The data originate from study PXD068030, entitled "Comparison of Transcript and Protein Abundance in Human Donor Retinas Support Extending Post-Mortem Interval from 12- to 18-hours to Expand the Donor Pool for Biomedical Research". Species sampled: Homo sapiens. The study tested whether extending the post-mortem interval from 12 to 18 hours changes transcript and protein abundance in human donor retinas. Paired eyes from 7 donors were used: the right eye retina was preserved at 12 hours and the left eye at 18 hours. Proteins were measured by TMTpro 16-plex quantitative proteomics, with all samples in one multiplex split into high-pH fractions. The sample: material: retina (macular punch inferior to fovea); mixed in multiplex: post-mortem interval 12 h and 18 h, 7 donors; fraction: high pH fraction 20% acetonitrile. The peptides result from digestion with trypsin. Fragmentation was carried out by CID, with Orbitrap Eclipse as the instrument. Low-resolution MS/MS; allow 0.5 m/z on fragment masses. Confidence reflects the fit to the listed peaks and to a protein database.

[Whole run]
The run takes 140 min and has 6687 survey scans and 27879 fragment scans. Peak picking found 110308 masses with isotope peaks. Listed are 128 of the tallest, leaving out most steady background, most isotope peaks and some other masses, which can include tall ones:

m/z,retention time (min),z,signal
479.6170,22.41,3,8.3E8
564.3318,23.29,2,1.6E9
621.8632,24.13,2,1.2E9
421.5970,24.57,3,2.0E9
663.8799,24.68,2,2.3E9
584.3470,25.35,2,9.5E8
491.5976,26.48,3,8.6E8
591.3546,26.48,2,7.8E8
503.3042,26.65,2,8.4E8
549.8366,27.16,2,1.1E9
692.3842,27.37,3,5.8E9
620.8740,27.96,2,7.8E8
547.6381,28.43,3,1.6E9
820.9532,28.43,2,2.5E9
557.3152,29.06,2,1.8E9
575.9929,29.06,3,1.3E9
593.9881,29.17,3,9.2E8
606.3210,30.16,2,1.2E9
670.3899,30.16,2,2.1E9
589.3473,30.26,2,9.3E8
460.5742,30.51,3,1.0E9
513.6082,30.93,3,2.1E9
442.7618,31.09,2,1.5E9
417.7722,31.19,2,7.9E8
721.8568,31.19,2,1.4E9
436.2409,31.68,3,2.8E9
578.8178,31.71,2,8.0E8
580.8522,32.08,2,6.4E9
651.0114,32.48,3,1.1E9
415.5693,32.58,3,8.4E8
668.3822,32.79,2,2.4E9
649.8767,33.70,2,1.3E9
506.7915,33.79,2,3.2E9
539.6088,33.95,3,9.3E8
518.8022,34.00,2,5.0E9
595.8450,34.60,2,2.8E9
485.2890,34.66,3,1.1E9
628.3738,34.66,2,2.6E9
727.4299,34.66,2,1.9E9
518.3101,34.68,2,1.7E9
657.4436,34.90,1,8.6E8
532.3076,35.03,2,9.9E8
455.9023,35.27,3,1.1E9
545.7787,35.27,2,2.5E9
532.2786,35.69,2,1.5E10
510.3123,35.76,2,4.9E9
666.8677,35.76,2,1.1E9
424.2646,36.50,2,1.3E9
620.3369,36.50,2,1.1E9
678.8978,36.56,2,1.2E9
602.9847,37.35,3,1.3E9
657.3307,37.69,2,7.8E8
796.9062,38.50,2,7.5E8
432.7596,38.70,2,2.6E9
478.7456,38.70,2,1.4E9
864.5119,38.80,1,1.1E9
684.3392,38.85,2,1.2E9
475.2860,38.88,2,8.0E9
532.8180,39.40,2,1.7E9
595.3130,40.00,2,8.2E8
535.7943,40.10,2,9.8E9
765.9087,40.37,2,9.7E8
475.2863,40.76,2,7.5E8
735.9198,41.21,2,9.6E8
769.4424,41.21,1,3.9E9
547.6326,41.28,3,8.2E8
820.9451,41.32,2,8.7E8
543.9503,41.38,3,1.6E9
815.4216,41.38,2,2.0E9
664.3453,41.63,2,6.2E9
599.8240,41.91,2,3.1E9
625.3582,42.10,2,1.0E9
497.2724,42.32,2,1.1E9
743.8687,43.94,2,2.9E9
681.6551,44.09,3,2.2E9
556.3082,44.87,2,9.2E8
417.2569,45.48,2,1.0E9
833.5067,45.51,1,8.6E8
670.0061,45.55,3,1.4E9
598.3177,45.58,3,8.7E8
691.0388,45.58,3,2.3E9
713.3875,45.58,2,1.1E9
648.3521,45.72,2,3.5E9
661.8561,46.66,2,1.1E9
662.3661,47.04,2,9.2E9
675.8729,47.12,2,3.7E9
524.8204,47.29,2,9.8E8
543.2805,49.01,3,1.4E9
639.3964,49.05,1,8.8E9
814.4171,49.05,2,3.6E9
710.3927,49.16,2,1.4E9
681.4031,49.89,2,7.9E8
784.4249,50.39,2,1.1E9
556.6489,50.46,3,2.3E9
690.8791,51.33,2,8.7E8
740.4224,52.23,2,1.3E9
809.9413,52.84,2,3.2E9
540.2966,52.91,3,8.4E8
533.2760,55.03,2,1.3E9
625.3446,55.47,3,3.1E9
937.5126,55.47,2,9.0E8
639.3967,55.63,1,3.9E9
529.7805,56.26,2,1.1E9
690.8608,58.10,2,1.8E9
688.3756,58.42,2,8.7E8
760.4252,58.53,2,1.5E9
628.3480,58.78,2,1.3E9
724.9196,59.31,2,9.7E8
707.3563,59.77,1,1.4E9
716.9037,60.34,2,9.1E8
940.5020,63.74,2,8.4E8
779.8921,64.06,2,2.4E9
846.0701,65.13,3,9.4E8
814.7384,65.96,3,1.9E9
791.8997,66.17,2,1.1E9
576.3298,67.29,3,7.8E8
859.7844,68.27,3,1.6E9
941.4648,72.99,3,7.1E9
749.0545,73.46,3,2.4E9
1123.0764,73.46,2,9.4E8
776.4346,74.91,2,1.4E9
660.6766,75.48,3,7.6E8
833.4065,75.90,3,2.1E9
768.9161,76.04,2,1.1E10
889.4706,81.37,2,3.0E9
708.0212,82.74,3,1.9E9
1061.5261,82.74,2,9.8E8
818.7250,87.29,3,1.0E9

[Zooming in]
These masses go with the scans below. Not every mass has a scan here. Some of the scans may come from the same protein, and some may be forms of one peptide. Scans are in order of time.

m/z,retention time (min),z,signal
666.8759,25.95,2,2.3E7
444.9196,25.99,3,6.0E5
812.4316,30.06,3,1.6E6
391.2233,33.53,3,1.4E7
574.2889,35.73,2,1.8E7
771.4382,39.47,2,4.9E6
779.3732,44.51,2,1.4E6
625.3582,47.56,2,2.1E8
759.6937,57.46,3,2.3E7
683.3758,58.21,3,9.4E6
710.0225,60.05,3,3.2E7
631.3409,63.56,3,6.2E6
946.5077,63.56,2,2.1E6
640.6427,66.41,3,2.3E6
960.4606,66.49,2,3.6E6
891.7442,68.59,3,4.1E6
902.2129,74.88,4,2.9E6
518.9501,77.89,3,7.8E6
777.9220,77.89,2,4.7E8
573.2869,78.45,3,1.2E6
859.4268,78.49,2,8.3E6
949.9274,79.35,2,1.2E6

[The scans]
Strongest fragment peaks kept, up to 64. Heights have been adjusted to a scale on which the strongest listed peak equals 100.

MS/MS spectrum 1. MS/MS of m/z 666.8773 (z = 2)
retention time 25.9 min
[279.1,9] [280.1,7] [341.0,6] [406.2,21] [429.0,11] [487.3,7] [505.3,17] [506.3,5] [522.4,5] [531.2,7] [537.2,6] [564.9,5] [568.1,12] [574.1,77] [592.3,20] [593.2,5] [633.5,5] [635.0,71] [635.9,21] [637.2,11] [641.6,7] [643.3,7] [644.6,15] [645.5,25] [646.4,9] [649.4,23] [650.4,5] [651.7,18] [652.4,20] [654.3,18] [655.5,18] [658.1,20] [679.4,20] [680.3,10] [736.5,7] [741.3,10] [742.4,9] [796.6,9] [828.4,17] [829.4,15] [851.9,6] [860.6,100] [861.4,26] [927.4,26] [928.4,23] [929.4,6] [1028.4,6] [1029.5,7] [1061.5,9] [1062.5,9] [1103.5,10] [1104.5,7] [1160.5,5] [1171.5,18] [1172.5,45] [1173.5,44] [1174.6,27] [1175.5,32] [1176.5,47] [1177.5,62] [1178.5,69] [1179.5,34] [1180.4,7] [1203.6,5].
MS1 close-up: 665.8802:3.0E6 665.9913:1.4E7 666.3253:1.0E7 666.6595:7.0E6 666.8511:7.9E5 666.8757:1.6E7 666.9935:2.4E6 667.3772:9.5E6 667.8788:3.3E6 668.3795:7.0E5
Candidate: [+304.2071]-TVSSPPTSPR - 99%
Source protein: Signal recognition particle subunit SRP72 (SRP72, O76094)
Peaks accounted for: 279.1 -> y5++ | 406.2 -> b1 | 487.3 -> b2-H2O | 505.3 -> b2 | 506.3 -> b2 13C | 574.1 -> b3-H2O | 592.3 -> b3 | 593.2 -> b3 13C | 637.2 -> y6-NH3 | 654.3 -> y6 | 658.1 -> precursor-H2O++ | 679.4 -> b4 | 680.3 -> b4 13C | 741.3 -> y7 | 828.4 -> y8 | 927.4 -> y9 | 1061.5 -> b8

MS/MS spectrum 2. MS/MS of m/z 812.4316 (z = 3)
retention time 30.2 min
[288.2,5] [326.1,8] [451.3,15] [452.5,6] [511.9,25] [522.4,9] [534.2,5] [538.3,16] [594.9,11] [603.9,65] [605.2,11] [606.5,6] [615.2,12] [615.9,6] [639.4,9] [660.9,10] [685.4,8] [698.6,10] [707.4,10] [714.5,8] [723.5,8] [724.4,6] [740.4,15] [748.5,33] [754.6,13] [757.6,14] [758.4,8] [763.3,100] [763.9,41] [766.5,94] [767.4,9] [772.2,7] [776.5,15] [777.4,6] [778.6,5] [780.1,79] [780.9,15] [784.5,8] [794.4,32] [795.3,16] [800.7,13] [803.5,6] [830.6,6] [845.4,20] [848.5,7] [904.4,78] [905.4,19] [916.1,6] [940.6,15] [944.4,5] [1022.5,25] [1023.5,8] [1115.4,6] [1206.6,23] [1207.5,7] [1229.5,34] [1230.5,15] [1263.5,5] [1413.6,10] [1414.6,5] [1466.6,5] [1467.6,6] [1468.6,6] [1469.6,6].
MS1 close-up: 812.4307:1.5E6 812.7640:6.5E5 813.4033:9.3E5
Candidate: [+304.2071]-SAAAGNQPGGNPSPGGATTSK[+304.2071] - 99%
Source protein: Rod cGMP-specific 3',5'-cyclic phosphodiesterase subunit alpha (PDE6A, P16499)
Peaks accounted for: 451.3 -> y1 | 511.9 -> y8++ | 534.2 -> b3 | 538.3 -> y2 | 594.9 -> y10-H2O++ | 603.9 -> y10++ | 605.2 -> b4 | 606.5 -> b11-H2O++ | 615.2 -> b11++ | 639.4 -> y3 | 660.9 -> y11++ | 698.6 -> b13-H2O++ | 707.4 -> b13++ | 723.5 -> y4-NH3 | 740.4 -> y4 | 766.5 -> y14++ | 776.5 -> b6 | 777.4 -> b6 13C | 784.5 -> b15++ | 794.4 -> y5-NH3 | 795.3 -> y5-NH3 13C | 830.6 -> y15++ | 848.5 -> b17++ | 904.4 -> b7 | 905.4 -> b7 13C | 916.1 -> y17++ | 940.6 -> b19-H2O++ | 1022.5 -> y8 | 1023.5 -> y8 13C | 1115.4 -> b10 | 1206.6 -> y10 | 1207.5 -> y10 13C | 1229.5 -> b11 | 1230.5 -> b11 13C | 1413.6 -> b13 | 1414.6 -> b13 13C

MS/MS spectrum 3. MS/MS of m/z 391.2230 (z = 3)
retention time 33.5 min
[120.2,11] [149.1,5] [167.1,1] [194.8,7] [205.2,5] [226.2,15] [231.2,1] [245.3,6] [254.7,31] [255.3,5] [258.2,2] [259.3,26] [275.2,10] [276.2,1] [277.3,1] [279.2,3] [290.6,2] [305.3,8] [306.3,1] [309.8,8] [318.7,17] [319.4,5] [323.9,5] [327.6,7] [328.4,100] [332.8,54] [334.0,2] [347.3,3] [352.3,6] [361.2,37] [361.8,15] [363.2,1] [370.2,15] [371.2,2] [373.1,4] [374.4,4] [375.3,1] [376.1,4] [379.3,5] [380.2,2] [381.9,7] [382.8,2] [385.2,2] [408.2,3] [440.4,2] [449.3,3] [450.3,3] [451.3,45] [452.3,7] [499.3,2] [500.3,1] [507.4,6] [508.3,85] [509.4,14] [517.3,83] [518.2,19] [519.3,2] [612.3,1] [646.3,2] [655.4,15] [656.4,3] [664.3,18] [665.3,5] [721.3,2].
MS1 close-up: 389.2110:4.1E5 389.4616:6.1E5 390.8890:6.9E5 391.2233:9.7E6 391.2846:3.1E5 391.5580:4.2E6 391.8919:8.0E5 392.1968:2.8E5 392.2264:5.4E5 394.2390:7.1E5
Candidate: HHLEFGK[+304.2071] - 99%
Source protein: Rod cGMP-specific 3',5'-cyclic phosphodiesterase subunit alpha (PDE6A, P16499) (or a close relative)
Peaks accounted for: 120.2 -> Imm-F | 226.2 -> y1++ | 254.7 -> y2++ | 259.3 -> b4++ | 275.2 -> b2 | 328.4 -> y3++ | 332.8 -> b5++ | 361.2 -> b6++ | 370.2 -> b3-H2O | 371.2 -> b3-H2O 13C | 449.3 -> y5++ | 451.3 -> y1 | 452.3 -> y1 13C | 508.3 -> y2 | 509.4 -> y2 13C | 517.3 -> b4 | 518.2 -> b4 13C | 655.4 -> y3 | 656.4 -> y3 13C | 664.3 -> b5 | 665.3 -> b5 13C | 721.3 -> b6

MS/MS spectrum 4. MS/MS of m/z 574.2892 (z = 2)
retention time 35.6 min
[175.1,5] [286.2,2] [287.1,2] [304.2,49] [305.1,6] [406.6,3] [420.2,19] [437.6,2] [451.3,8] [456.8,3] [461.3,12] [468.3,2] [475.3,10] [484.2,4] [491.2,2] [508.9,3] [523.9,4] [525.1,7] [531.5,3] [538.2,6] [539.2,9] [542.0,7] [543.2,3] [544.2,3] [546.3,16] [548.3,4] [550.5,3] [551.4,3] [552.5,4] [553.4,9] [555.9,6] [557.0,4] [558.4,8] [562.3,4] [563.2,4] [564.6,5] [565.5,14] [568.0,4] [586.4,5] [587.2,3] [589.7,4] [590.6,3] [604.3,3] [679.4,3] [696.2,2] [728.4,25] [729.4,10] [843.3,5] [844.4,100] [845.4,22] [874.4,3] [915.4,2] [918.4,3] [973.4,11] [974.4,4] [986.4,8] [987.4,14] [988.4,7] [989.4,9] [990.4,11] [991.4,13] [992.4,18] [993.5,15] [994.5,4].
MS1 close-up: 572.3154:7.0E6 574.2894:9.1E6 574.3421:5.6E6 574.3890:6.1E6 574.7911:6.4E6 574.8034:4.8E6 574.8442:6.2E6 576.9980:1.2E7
Candidate: [+304.2071]-GYGFDER - 40%
Source protein: Ectonucleoside triphosphate diphosphohydrolase 2 (ENTPD2, Q9Y5L3), if the peptide is right
Peaks accounted for: 175.1 -> y1 | 286.2 -> y2-H2O | 287.1 -> y2-NH3 | 304.2 -> y2 | 548.3 -> y4-H2O | 565.5 -> precursor-H2O++ | 729.4 -> b4 | 844.4 -> b5 | 845.4 -> b5 13C | 973.4 -> b6 | 974.4 -> b6 13C

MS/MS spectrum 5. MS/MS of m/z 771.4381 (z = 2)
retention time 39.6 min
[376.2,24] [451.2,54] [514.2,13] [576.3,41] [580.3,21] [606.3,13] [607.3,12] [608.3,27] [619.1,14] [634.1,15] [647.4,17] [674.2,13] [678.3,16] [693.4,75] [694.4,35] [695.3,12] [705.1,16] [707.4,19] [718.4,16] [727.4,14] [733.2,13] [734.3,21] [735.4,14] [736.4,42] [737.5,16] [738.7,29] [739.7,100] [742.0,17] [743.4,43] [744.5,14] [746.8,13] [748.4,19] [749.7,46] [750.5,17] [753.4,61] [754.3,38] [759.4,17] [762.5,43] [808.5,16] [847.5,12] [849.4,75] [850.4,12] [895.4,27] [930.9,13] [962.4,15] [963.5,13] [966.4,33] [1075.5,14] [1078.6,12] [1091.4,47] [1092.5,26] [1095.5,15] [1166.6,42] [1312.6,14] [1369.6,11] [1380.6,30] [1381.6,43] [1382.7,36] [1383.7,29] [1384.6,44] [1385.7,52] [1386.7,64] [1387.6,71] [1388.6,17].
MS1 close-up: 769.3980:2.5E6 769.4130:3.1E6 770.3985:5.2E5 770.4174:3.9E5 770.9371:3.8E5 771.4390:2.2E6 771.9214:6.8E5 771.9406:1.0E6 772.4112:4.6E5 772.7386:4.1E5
Candidate: [+304.2071]-AAQ[+0.9840]ASDLEK[+304.2071] - 99%
Source protein: Transaldolase (TALDO1, P37837)
Peaks accounted for: 376.2 -> b1 | 451.2 -> y1 | 576.3 -> b3 | 580.3 -> y2 | 647.4 -> b4 | 693.4 -> y3 | 694.4 -> y3 13C | 734.3 -> b5 | 762.5 -> precursor-H2O++ | 808.5 -> y4 | 849.4 -> b6 | 850.4 -> b6 13C | 895.4 -> y5 | 962.4 -> b7 | 966.4 -> y6 | 1091.4 -> b8 | 1092.5 -> b8 13C | 1095.5 -> y7 | 1166.6 -> y8

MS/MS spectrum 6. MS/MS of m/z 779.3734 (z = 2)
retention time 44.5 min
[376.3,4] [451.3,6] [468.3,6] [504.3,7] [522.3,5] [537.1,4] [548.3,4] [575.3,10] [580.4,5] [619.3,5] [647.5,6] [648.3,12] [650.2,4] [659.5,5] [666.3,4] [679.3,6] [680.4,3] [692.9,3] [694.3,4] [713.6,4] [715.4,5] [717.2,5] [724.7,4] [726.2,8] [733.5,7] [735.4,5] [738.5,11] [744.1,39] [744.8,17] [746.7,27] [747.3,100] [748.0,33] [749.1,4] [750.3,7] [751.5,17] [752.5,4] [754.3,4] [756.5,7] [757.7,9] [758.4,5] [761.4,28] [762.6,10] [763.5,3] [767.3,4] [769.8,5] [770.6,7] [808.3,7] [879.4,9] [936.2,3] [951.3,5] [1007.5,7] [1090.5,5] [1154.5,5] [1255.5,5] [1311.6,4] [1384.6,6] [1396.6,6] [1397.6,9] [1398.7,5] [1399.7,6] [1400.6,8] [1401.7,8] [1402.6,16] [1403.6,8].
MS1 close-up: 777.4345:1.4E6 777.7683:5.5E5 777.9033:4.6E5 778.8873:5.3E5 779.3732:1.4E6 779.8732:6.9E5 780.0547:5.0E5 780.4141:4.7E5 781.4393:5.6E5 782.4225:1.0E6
Candidate: [+304.2071]-C[+57.0215]TLEAGAM[+15.9949]TFH - 90%
Source protein: Vesicle-trafficking protein SEC22b (SEC22B, O75396)
Peaks accounted for: 548.3 -> b2-H2O | 750.3 -> y7 | 808.3 -> b4 | 879.4 -> b5 or y8 | 1007.5 -> b7 | 1154.5 -> b8 | 1255.5 -> b9 | 1384.6 -> b10-H2O | 1402.6 -> b10 | 1403.6 -> b10 13C

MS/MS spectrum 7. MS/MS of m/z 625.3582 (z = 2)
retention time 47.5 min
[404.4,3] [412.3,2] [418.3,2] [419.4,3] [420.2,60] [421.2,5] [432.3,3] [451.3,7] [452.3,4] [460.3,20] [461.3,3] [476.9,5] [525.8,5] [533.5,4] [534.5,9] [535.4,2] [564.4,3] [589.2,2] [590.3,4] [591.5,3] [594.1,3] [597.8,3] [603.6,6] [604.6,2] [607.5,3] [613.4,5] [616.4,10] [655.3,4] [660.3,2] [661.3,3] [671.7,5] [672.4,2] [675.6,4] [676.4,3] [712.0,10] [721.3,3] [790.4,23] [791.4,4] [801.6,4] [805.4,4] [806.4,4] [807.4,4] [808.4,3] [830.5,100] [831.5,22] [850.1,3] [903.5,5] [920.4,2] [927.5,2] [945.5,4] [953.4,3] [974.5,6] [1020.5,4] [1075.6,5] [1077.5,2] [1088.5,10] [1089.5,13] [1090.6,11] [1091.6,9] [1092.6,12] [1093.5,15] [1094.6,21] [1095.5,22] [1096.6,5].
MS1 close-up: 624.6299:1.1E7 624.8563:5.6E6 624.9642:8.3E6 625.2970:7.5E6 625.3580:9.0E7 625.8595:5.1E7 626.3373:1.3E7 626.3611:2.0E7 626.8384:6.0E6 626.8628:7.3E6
Candidate: [+304.2071]-N[+0.9840]GIAELATR - 98%
Source protein: Rod cGMP-specific 3',5'-cyclic phosphodiesterase subunit alpha (PDE6A, P16499)
Peaks accounted for: 420.2 -> b1 | 421.2 -> b1 13C | 460.3 -> y4 | 461.3 -> y4 13C | 590.3 -> b3 | 616.4 -> precursor-H2O++ | 660.3 -> y6 | 661.3 -> b4 | 790.4 -> b5 | 791.4 -> b5 13C | 830.5 -> y8 | 831.5 -> y8 13C | 903.5 -> b6 | 974.5 -> b7 | 1075.6 -> b8

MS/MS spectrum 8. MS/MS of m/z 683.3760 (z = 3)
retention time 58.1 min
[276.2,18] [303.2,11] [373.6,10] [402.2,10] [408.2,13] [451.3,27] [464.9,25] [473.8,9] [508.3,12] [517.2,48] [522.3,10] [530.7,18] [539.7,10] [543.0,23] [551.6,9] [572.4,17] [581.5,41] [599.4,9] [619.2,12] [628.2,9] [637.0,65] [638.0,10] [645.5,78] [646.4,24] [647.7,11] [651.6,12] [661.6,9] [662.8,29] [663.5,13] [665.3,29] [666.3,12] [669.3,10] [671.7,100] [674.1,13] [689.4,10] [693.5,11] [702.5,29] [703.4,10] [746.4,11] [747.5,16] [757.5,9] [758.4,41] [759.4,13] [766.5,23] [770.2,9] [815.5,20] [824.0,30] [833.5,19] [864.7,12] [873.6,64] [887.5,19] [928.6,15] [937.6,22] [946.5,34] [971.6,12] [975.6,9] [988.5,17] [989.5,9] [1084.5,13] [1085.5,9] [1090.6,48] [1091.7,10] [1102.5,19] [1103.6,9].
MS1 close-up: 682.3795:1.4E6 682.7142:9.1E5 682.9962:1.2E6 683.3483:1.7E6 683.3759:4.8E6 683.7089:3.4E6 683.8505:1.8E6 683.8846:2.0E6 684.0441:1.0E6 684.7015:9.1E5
Candidate: [+304.2071]-RN[+0.9840]LGSINTELQDVQR - 55%; [+304.2071]-R[+0.9840]NLGSINTELQDVQR - 45%
Source protein: Vesicle-trafficking protein SEC22b (SEC22B, O75396)
Peaks accounted for, taking the likeliest candidate: 303.2 -> y2 | 402.2 -> y3 | 473.8 -> b6++ | 517.2 -> y4 | 530.7 -> b7++ | 572.4 -> b8-H2O++ | 581.5 -> b8++ | 637.0 -> b9-H2O++ | 645.5 -> b9++ or y5 | 689.4 -> b3 | 693.5 -> b10-H2O++ | 702.5 -> b10++ | 746.4 -> b4 | 757.5 -> b11-H2O++ | 758.4 -> y6 | 759.4 -> y6 13C | 766.5 -> b11++ | 824.0 -> b12++ | 833.5 -> b5 | 873.6 -> b13++ | 887.5 -> y7 | 928.6 -> b14-H2O++ or b6-H2O | 937.6 -> b14++ | 946.5 -> b6 | 988.5 -> y8 | 989.5 -> y8 13C | 1102.5 -> y9 | 1103.6 -> y9 13C

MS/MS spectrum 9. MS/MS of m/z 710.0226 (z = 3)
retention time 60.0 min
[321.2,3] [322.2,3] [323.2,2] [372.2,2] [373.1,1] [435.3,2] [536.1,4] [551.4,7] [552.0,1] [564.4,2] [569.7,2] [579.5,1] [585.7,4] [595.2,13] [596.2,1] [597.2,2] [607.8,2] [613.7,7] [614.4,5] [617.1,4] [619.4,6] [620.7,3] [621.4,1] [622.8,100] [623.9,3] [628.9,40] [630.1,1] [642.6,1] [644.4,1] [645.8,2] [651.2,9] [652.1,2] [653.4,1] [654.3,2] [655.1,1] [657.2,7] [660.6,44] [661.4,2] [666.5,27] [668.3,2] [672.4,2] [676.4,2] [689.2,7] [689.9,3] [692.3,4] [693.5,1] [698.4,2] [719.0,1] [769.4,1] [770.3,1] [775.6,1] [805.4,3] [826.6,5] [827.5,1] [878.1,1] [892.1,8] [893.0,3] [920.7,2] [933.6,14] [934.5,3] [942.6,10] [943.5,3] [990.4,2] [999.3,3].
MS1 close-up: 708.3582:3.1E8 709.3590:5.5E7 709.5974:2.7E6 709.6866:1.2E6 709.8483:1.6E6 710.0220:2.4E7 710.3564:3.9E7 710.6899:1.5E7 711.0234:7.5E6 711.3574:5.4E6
Candidate: [+304.2071]-ELEEQHGIHC[+57.0215]NMTLL - 90%
Source protein: Transaldolase (TALDO1, P37837)
Peaks accounted for: 595.2 -> b12+++ | 622.8 -> b13-H2O+++ | 628.9 -> b13+++ | 660.6 -> b14-H2O+++ | 666.5 -> b14+++ | 805.4 -> b4 | 826.6 -> b11++ | 892.1 -> b12++ | 933.6 -> b5 or b13-H2O++ | 942.6 -> b13++ | 999.3 -> b14++

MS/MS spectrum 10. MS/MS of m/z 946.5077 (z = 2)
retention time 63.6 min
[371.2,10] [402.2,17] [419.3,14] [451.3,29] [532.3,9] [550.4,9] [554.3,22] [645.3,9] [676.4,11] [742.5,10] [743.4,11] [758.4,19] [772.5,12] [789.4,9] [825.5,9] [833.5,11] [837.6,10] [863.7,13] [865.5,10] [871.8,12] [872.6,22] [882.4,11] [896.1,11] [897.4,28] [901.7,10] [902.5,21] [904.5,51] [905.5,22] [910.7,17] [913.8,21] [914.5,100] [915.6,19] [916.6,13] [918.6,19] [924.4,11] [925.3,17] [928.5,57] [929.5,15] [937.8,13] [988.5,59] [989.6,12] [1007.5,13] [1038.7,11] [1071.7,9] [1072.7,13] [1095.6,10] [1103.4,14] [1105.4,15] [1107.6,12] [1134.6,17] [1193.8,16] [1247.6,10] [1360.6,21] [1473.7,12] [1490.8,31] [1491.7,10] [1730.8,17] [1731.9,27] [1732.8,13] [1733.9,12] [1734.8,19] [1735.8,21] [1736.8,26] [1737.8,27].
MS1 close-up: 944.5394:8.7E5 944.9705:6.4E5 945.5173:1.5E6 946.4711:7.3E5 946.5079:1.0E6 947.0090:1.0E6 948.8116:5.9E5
Candidate: [+304.2071]-NLGSIN[+0.9840]TELQDVQR - 99%
Source protein: Vesicle-trafficking protein SEC22b (SEC22B, O75396)
Peaks accounted for: 402.2 -> y3 | 419.3 -> b1 | 532.3 -> b2 | 645.3 -> y5 | 676.4 -> b4 | 758.4 -> y6 | 772.5 -> b5-NH3 | 789.4 -> b5 | 904.5 -> b6 | 905.5 -> b6 13C | 937.8 -> precursor-H2O++ | 988.5 -> y8 | 989.6 -> y8 13C | 1103.4 -> y9 | 1134.6 -> b8 | 1247.6 -> b9 | 1360.6 -> y12 | 1473.7 -> y13 | 1490.8 -> b11 | 1491.7 -> b11 13C

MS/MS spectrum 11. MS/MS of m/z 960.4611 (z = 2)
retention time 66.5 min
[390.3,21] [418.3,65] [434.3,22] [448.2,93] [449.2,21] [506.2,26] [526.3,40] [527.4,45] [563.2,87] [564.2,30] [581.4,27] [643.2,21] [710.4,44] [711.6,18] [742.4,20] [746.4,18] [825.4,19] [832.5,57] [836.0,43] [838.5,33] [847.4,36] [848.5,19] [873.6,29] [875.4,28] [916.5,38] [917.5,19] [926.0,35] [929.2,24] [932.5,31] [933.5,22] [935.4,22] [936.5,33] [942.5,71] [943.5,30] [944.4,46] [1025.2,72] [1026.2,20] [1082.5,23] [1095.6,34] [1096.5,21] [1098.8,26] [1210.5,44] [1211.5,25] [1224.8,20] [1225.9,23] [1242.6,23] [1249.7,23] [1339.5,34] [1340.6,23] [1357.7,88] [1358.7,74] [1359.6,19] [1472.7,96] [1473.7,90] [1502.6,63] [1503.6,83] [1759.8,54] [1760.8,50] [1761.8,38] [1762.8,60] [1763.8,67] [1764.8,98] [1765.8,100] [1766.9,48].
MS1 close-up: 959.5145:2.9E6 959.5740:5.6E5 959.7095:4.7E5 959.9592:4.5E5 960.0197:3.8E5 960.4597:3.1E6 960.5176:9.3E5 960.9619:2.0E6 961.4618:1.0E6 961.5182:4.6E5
Candidate: [+304.2071]-LYEQEQFDDWSR - 99%
Source protein: Cytoplasmic dynein 2 heavy chain 1 (DYNC2H1, Q8NCM8)
Peaks accounted for: 390.3 -> a1 | 418.3 -> b1 | 448.2 -> y3 | 449.2 -> y3 13C | 563.2 -> y4 | 564.2 -> y4 13C | 581.4 -> b2 | 710.4 -> b3 | 711.6 -> b3 13C | 825.4 -> y6 | 838.5 -> b4 | 935.4 -> y7-H2O | 1082.5 -> y8 | 1095.6 -> b6 | 1096.5 -> b6 13C | 1210.5 -> y9 | 1211.5 -> y9 13C | 1242.6 -> b7 | 1339.5 -> y10 | 1357.7 -> b8 | 1358.7 -> b8 13C | 1472.7 -> b9 | 1473.7 -> b9 13C | 1502.6 -> y11

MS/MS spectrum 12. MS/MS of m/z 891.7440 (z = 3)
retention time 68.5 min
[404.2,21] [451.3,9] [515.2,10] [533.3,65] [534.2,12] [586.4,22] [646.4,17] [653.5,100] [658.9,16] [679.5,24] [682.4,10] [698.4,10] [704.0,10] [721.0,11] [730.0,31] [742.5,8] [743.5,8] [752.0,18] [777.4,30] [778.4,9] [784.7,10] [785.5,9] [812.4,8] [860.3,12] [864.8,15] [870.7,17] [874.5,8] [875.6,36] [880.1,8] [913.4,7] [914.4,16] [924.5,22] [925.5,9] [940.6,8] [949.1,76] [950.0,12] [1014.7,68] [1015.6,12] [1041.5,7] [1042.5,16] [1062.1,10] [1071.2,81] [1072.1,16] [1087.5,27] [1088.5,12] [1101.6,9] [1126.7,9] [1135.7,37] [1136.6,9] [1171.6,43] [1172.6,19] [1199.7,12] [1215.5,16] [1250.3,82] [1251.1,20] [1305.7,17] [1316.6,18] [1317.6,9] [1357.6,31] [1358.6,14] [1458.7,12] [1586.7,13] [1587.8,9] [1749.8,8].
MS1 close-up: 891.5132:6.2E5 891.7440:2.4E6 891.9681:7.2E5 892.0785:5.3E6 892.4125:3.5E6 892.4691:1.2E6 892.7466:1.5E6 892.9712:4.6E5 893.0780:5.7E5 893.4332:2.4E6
Candidate: [+304.2071]-TYESEQEWTQYM[+15.9949]MLEQTR - 98%
Source protein: Rod cGMP-specific 3',5'-cyclic phosphodiesterase subunit alpha (PDE6A, P16499)
Peaks accounted for: 404.2 -> y3 | 515.2 -> y4-H2O | 533.3 -> y4 | 534.2 -> y4 13C | 586.4 -> b7++ | 646.4 -> y5 | 658.9 -> y10++ | 679.5 -> b8++ | 698.4 -> b3 | 721.0 -> b9-H2O++ | 730.0 -> b9++ | 752.0 -> y11++ | 777.4 -> y6 | 778.4 -> y6 13C | 875.6 -> b11++ | 914.4 -> b5 | 924.5 -> y7 | 925.5 -> y7 13C | 949.1 -> b12++ | 1014.7 -> b13++ | 1042.5 -> b6 | 1062.1 -> b14-H2O++ | 1071.2 -> b14++ | 1087.5 -> y8 | 1088.5 -> y8 13C | 1126.7 -> b15-H2O++ | 1135.7 -> b15++ | 1171.6 -> b7 | 1172.6 -> b7 13C | 1199.7 -> b16++ | 1215.5 -> y9 | 1250.3 -> b17++ | 1316.6 -> y10 | 1317.6 -> y10 13C | 1357.6 -> b8 | 1358.6 -> b8 13C | 1458.7 -> b9 | 1586.7 -> b10 | 1587.8 -> b10 13C | 1749.8 -> b11

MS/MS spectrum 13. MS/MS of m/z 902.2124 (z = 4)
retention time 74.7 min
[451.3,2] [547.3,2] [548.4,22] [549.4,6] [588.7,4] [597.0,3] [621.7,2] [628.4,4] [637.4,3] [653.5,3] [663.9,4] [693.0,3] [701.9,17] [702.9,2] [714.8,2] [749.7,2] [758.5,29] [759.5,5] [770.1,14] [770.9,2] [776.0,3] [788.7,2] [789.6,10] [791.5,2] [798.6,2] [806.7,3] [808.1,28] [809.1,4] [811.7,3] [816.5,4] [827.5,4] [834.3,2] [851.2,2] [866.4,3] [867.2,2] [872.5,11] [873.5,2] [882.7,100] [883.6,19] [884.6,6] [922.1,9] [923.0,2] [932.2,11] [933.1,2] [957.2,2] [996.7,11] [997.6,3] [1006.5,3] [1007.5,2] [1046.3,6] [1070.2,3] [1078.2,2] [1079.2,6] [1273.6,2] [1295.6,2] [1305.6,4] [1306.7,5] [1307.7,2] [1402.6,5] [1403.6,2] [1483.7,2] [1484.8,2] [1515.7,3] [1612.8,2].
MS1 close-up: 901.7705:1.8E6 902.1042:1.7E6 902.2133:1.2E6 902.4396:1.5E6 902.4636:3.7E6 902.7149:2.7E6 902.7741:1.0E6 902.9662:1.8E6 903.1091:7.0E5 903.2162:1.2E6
Candidate: [+304.2071]-EFFVDDSEEIVEVPQPDPNQPK[+304.2071]PEGR - 90%
Source protein: Disco-interacting protein 2 homolog B (DIP2B, Q9P265)
Peaks accounted for: 663.9 -> y9++ | 701.9 -> b9++ | 758.5 -> b10++ | 770.1 -> y11++ | 808.1 -> b11++ | 827.5 -> b4 | 872.5 -> y5-H2O or b12++ | 882.7 -> y13++ | 922.1 -> b13++ | 932.2 -> y14++ | 996.7 -> y15++ | 1046.3 -> y16++ | 1273.6 -> b8 | 1402.6 -> b9 | 1403.6 -> b9 13C | 1515.7 -> b10

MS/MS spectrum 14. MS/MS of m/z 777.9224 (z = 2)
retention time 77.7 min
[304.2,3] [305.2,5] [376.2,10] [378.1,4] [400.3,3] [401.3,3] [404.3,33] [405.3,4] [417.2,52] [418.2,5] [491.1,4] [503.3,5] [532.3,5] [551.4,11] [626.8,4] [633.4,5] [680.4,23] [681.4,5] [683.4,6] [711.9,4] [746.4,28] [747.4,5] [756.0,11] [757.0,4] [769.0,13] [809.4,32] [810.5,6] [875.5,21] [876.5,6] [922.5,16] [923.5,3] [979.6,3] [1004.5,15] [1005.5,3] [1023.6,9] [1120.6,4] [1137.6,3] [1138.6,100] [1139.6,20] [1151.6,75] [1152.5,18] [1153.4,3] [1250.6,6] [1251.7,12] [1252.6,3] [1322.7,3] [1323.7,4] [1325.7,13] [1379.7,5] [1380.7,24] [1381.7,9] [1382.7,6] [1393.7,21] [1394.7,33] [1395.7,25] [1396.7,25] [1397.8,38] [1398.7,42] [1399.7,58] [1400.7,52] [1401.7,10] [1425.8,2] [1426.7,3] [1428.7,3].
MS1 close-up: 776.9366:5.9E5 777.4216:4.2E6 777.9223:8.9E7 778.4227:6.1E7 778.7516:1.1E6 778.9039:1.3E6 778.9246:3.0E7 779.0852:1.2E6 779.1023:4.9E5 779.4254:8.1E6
Candidate: [+304.2071]-VFEELTDIER - 99%
Source protein: Rod cGMP-specific 3',5'-cyclic phosphodiesterase subunit alpha (PDE6A, P16499) (or a close relative)
Peaks accounted for: 304.2 -> y2 | 376.2 -> a1 | 400.3 -> y3-NH3 | 404.3 -> b1 | 405.3 -> b1 13C | 417.2 -> y3 | 418.2 -> y3 13C | 532.3 -> y4 | 551.4 -> b2 | 633.4 -> y5 | 680.4 -> b3 | 681.4 -> b3 13C | 746.4 -> y6 | 747.4 -> y6 13C | 769.0 -> precursor-H2O++ | 809.4 -> b4 | 810.5 -> b4 13C | 875.5 -> y7 | 876.5 -> y7 13C | 922.5 -> b5 | 923.5 -> b5 13C | 1004.5 -> y8 | 1023.6 -> b6 | 1120.6 -> b7-H2O | 1138.6 -> b7 | 1139.6 -> b7 13C | 1151.6 -> y9 | 1152.5 -> y9 13C | 1251.7 -> b8 | 1252.6 -> b8 13C | 1380.7 -> b9 | 1381.7 -> b9 13C

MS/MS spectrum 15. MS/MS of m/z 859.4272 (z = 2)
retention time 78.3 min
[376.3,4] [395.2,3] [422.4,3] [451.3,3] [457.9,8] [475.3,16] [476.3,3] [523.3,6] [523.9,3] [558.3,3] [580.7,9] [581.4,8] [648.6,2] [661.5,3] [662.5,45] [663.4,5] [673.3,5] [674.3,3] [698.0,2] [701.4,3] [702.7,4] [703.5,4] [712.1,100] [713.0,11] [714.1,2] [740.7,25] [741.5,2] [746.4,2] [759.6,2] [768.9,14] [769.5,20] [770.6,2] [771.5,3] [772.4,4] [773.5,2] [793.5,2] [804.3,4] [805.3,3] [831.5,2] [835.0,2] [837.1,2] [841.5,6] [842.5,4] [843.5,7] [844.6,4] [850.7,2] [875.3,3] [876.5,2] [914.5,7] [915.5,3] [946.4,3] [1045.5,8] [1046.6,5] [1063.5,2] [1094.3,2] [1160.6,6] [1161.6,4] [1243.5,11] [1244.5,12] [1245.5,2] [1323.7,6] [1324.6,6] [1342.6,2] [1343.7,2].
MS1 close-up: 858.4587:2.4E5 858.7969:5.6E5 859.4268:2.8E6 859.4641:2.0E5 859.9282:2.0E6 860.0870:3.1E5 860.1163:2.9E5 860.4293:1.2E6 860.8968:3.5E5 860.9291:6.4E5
Candidate: [+304.2071]-AVPEAAAMDYVGGY - 99%
Source protein: Oxaloacetate tautomerase FAHD1, mitochondrial (FAHD1, Q6P587)
Peaks accounted for: 376.3 -> b1 | 395.2 -> y4 | 475.3 -> b2 | 476.3 -> b2 13C | 558.3 -> y5 | 673.3 -> y6 | 674.3 -> y6 13C | 701.4 -> b4 | 772.4 -> b5 | 773.5 -> b5 13C | 804.3 -> y7 | 805.3 -> y7 13C | 843.5 -> b6 | 844.6 -> b6 13C | 875.3 -> y8 | 914.5 -> b7 | 915.5 -> b7 13C | 946.4 -> y9 | 1045.5 -> b8 | 1046.6 -> b8 13C | 1160.6 -> b9 | 1161.6 -> b9 13C | 1243.5 -> y12 | 1323.7 -> b10 | 1324.6 -> y13-H2O | 1342.6 -> y13 | 1343.7 -> y13 13C

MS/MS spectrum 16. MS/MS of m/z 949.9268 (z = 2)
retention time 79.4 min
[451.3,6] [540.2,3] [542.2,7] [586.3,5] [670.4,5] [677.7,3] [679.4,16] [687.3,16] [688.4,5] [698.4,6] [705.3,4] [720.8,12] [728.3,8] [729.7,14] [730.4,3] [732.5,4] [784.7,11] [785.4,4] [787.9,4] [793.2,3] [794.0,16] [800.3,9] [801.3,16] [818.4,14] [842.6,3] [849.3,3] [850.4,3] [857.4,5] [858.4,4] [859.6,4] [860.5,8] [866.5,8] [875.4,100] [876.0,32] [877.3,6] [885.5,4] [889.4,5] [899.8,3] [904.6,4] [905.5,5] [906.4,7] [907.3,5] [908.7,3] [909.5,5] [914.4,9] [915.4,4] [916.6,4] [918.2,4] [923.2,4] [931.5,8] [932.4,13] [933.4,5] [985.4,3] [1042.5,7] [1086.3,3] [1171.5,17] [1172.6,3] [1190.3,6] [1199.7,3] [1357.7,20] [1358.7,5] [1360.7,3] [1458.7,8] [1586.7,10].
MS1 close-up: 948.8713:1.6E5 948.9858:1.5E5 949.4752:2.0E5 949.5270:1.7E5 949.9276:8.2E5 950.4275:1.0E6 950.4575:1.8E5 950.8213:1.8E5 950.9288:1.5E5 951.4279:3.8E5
Relative to scan 12, this peptide measures about 774.37 Da lighter. Recurring here: scan 12's b3, b5, b6, b7, b8, b9 and b10. Moved by the same mass: that scan's y10 to 542.2 (y4 here).
Candidate: [+304.2071]-TYESEQEWTQYM - 90%
Source protein: Rod cGMP-specific 3',5'-cyclic phosphodiesterase subunit alpha (PDE6A, P16499)
Peaks accounted for: 542.2 -> y4 | 670.4 -> a3 | 698.4 -> b3 | 728.3 -> y5 | 785.4 -> b4 | 857.4 -> y6 | 858.4 -> y6 13C | 914.4 -> b5 | 915.4 -> b5 13C | 985.4 -> y7 | 1042.5 -> b6 | 1171.5 -> b7 | 1172.6 -> b7 13C | 1357.7 -> b8 | 1358.7 -> b8 13C | 1458.7 -> b9 | 1586.7 -> b10

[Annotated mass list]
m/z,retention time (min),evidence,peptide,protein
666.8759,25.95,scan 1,[+304.2071]-TVSSPPTSPR,SRP72
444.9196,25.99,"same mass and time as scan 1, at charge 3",[+304.2071]-TVSSPPTSPR,SRP72
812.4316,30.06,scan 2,[+304.2071]-SAAAGNQPGGNPSPGGATTSK[+304.2071],PDE6A
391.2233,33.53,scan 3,HHLEFGK[+304.2071],PDE6A (or a close relative)
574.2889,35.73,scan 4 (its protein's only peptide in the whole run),[+304.2071]-GYGFDER (only a guess),"ENTPD2, if the peptide is right (rests on one peptide)"
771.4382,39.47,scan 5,[+304.2071]-AAQ[+0.9840]ASDLEK[+304.2071],TALDO1
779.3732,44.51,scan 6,[+304.2071]-C[+57.0215]TLEAGAM[+15.9949]TFH,SEC22B
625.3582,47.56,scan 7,[+304.2071]-N[+0.9840]GIAELATR,PDE6A
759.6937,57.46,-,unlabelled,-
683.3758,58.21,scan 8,[+304.2071]-RN[+0.9840]LGSINTELQDVQR (site uncertain),SEC22B
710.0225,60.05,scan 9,[+304.2071]-ELEEQHGIHC[+57.0215]NMTLL,TALDO1
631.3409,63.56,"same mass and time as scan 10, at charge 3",[+304.2071]-NLGSIN[+0.9840]TELQDVQR,SEC22B
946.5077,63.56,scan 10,[+304.2071]-NLGSIN[+0.9840]TELQDVQR,SEC22B
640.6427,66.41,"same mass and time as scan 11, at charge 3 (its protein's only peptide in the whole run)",[+304.2071]-LYEQEQFDDWSR,DYNC2H1 (rests on one peptide)
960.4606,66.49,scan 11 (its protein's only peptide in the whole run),[+304.2071]-LYEQEQFDDWSR,DYNC2H1 (rests on one peptide)
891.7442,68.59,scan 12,[+304.2071]-TYESEQEWTQYM[+15.9949]MLEQTR,PDE6A
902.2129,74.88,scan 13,[+304.2071]-EFFVDDSEEIVEVPQPDPNQPK[+304.2071]PEGR,DIP2B
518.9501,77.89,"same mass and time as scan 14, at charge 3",[+304.2071]-VFEELTDIER,PDE6A (or a close relative)
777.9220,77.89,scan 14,[+304.2071]-VFEELTDIER,PDE6A (or a close relative)
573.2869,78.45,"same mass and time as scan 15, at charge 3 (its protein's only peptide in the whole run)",[+304.2071]-AVPEAAAMDYVGGY,FAHD1 (rests on one peptide)
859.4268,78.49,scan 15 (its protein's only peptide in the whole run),[+304.2071]-AVPEAAAMDYVGGY,FAHD1 (rests on one peptide)
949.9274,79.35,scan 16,[+304.2071]-TYESEQEWTQYM,PDE6A

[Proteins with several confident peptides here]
- Scans 2, 3, 7, 12, 14 and 16: 6 peptides of Rod cGMP-specific 3',5'-cyclic phosphodiesterase subunit alpha (PDE6A, P16499). These scans cover residues 103-111, 248-257, 630-636, 690-707 and 835-855 of its 860 residues. 2 of the peptides could also come from a close relative.
- Scans 5 and 9: 2 peptides of Transaldolase (TALDO1, P37837). These scans cover residues 155-169 and 278-286 of its 337 residues.
- Scans 6, 8 and 10: 3 peptides of Vesicle-trafficking protein SEC22b (SEC22B, O75396). These scans cover residues 52-62 and 133-147 of its 215 residues.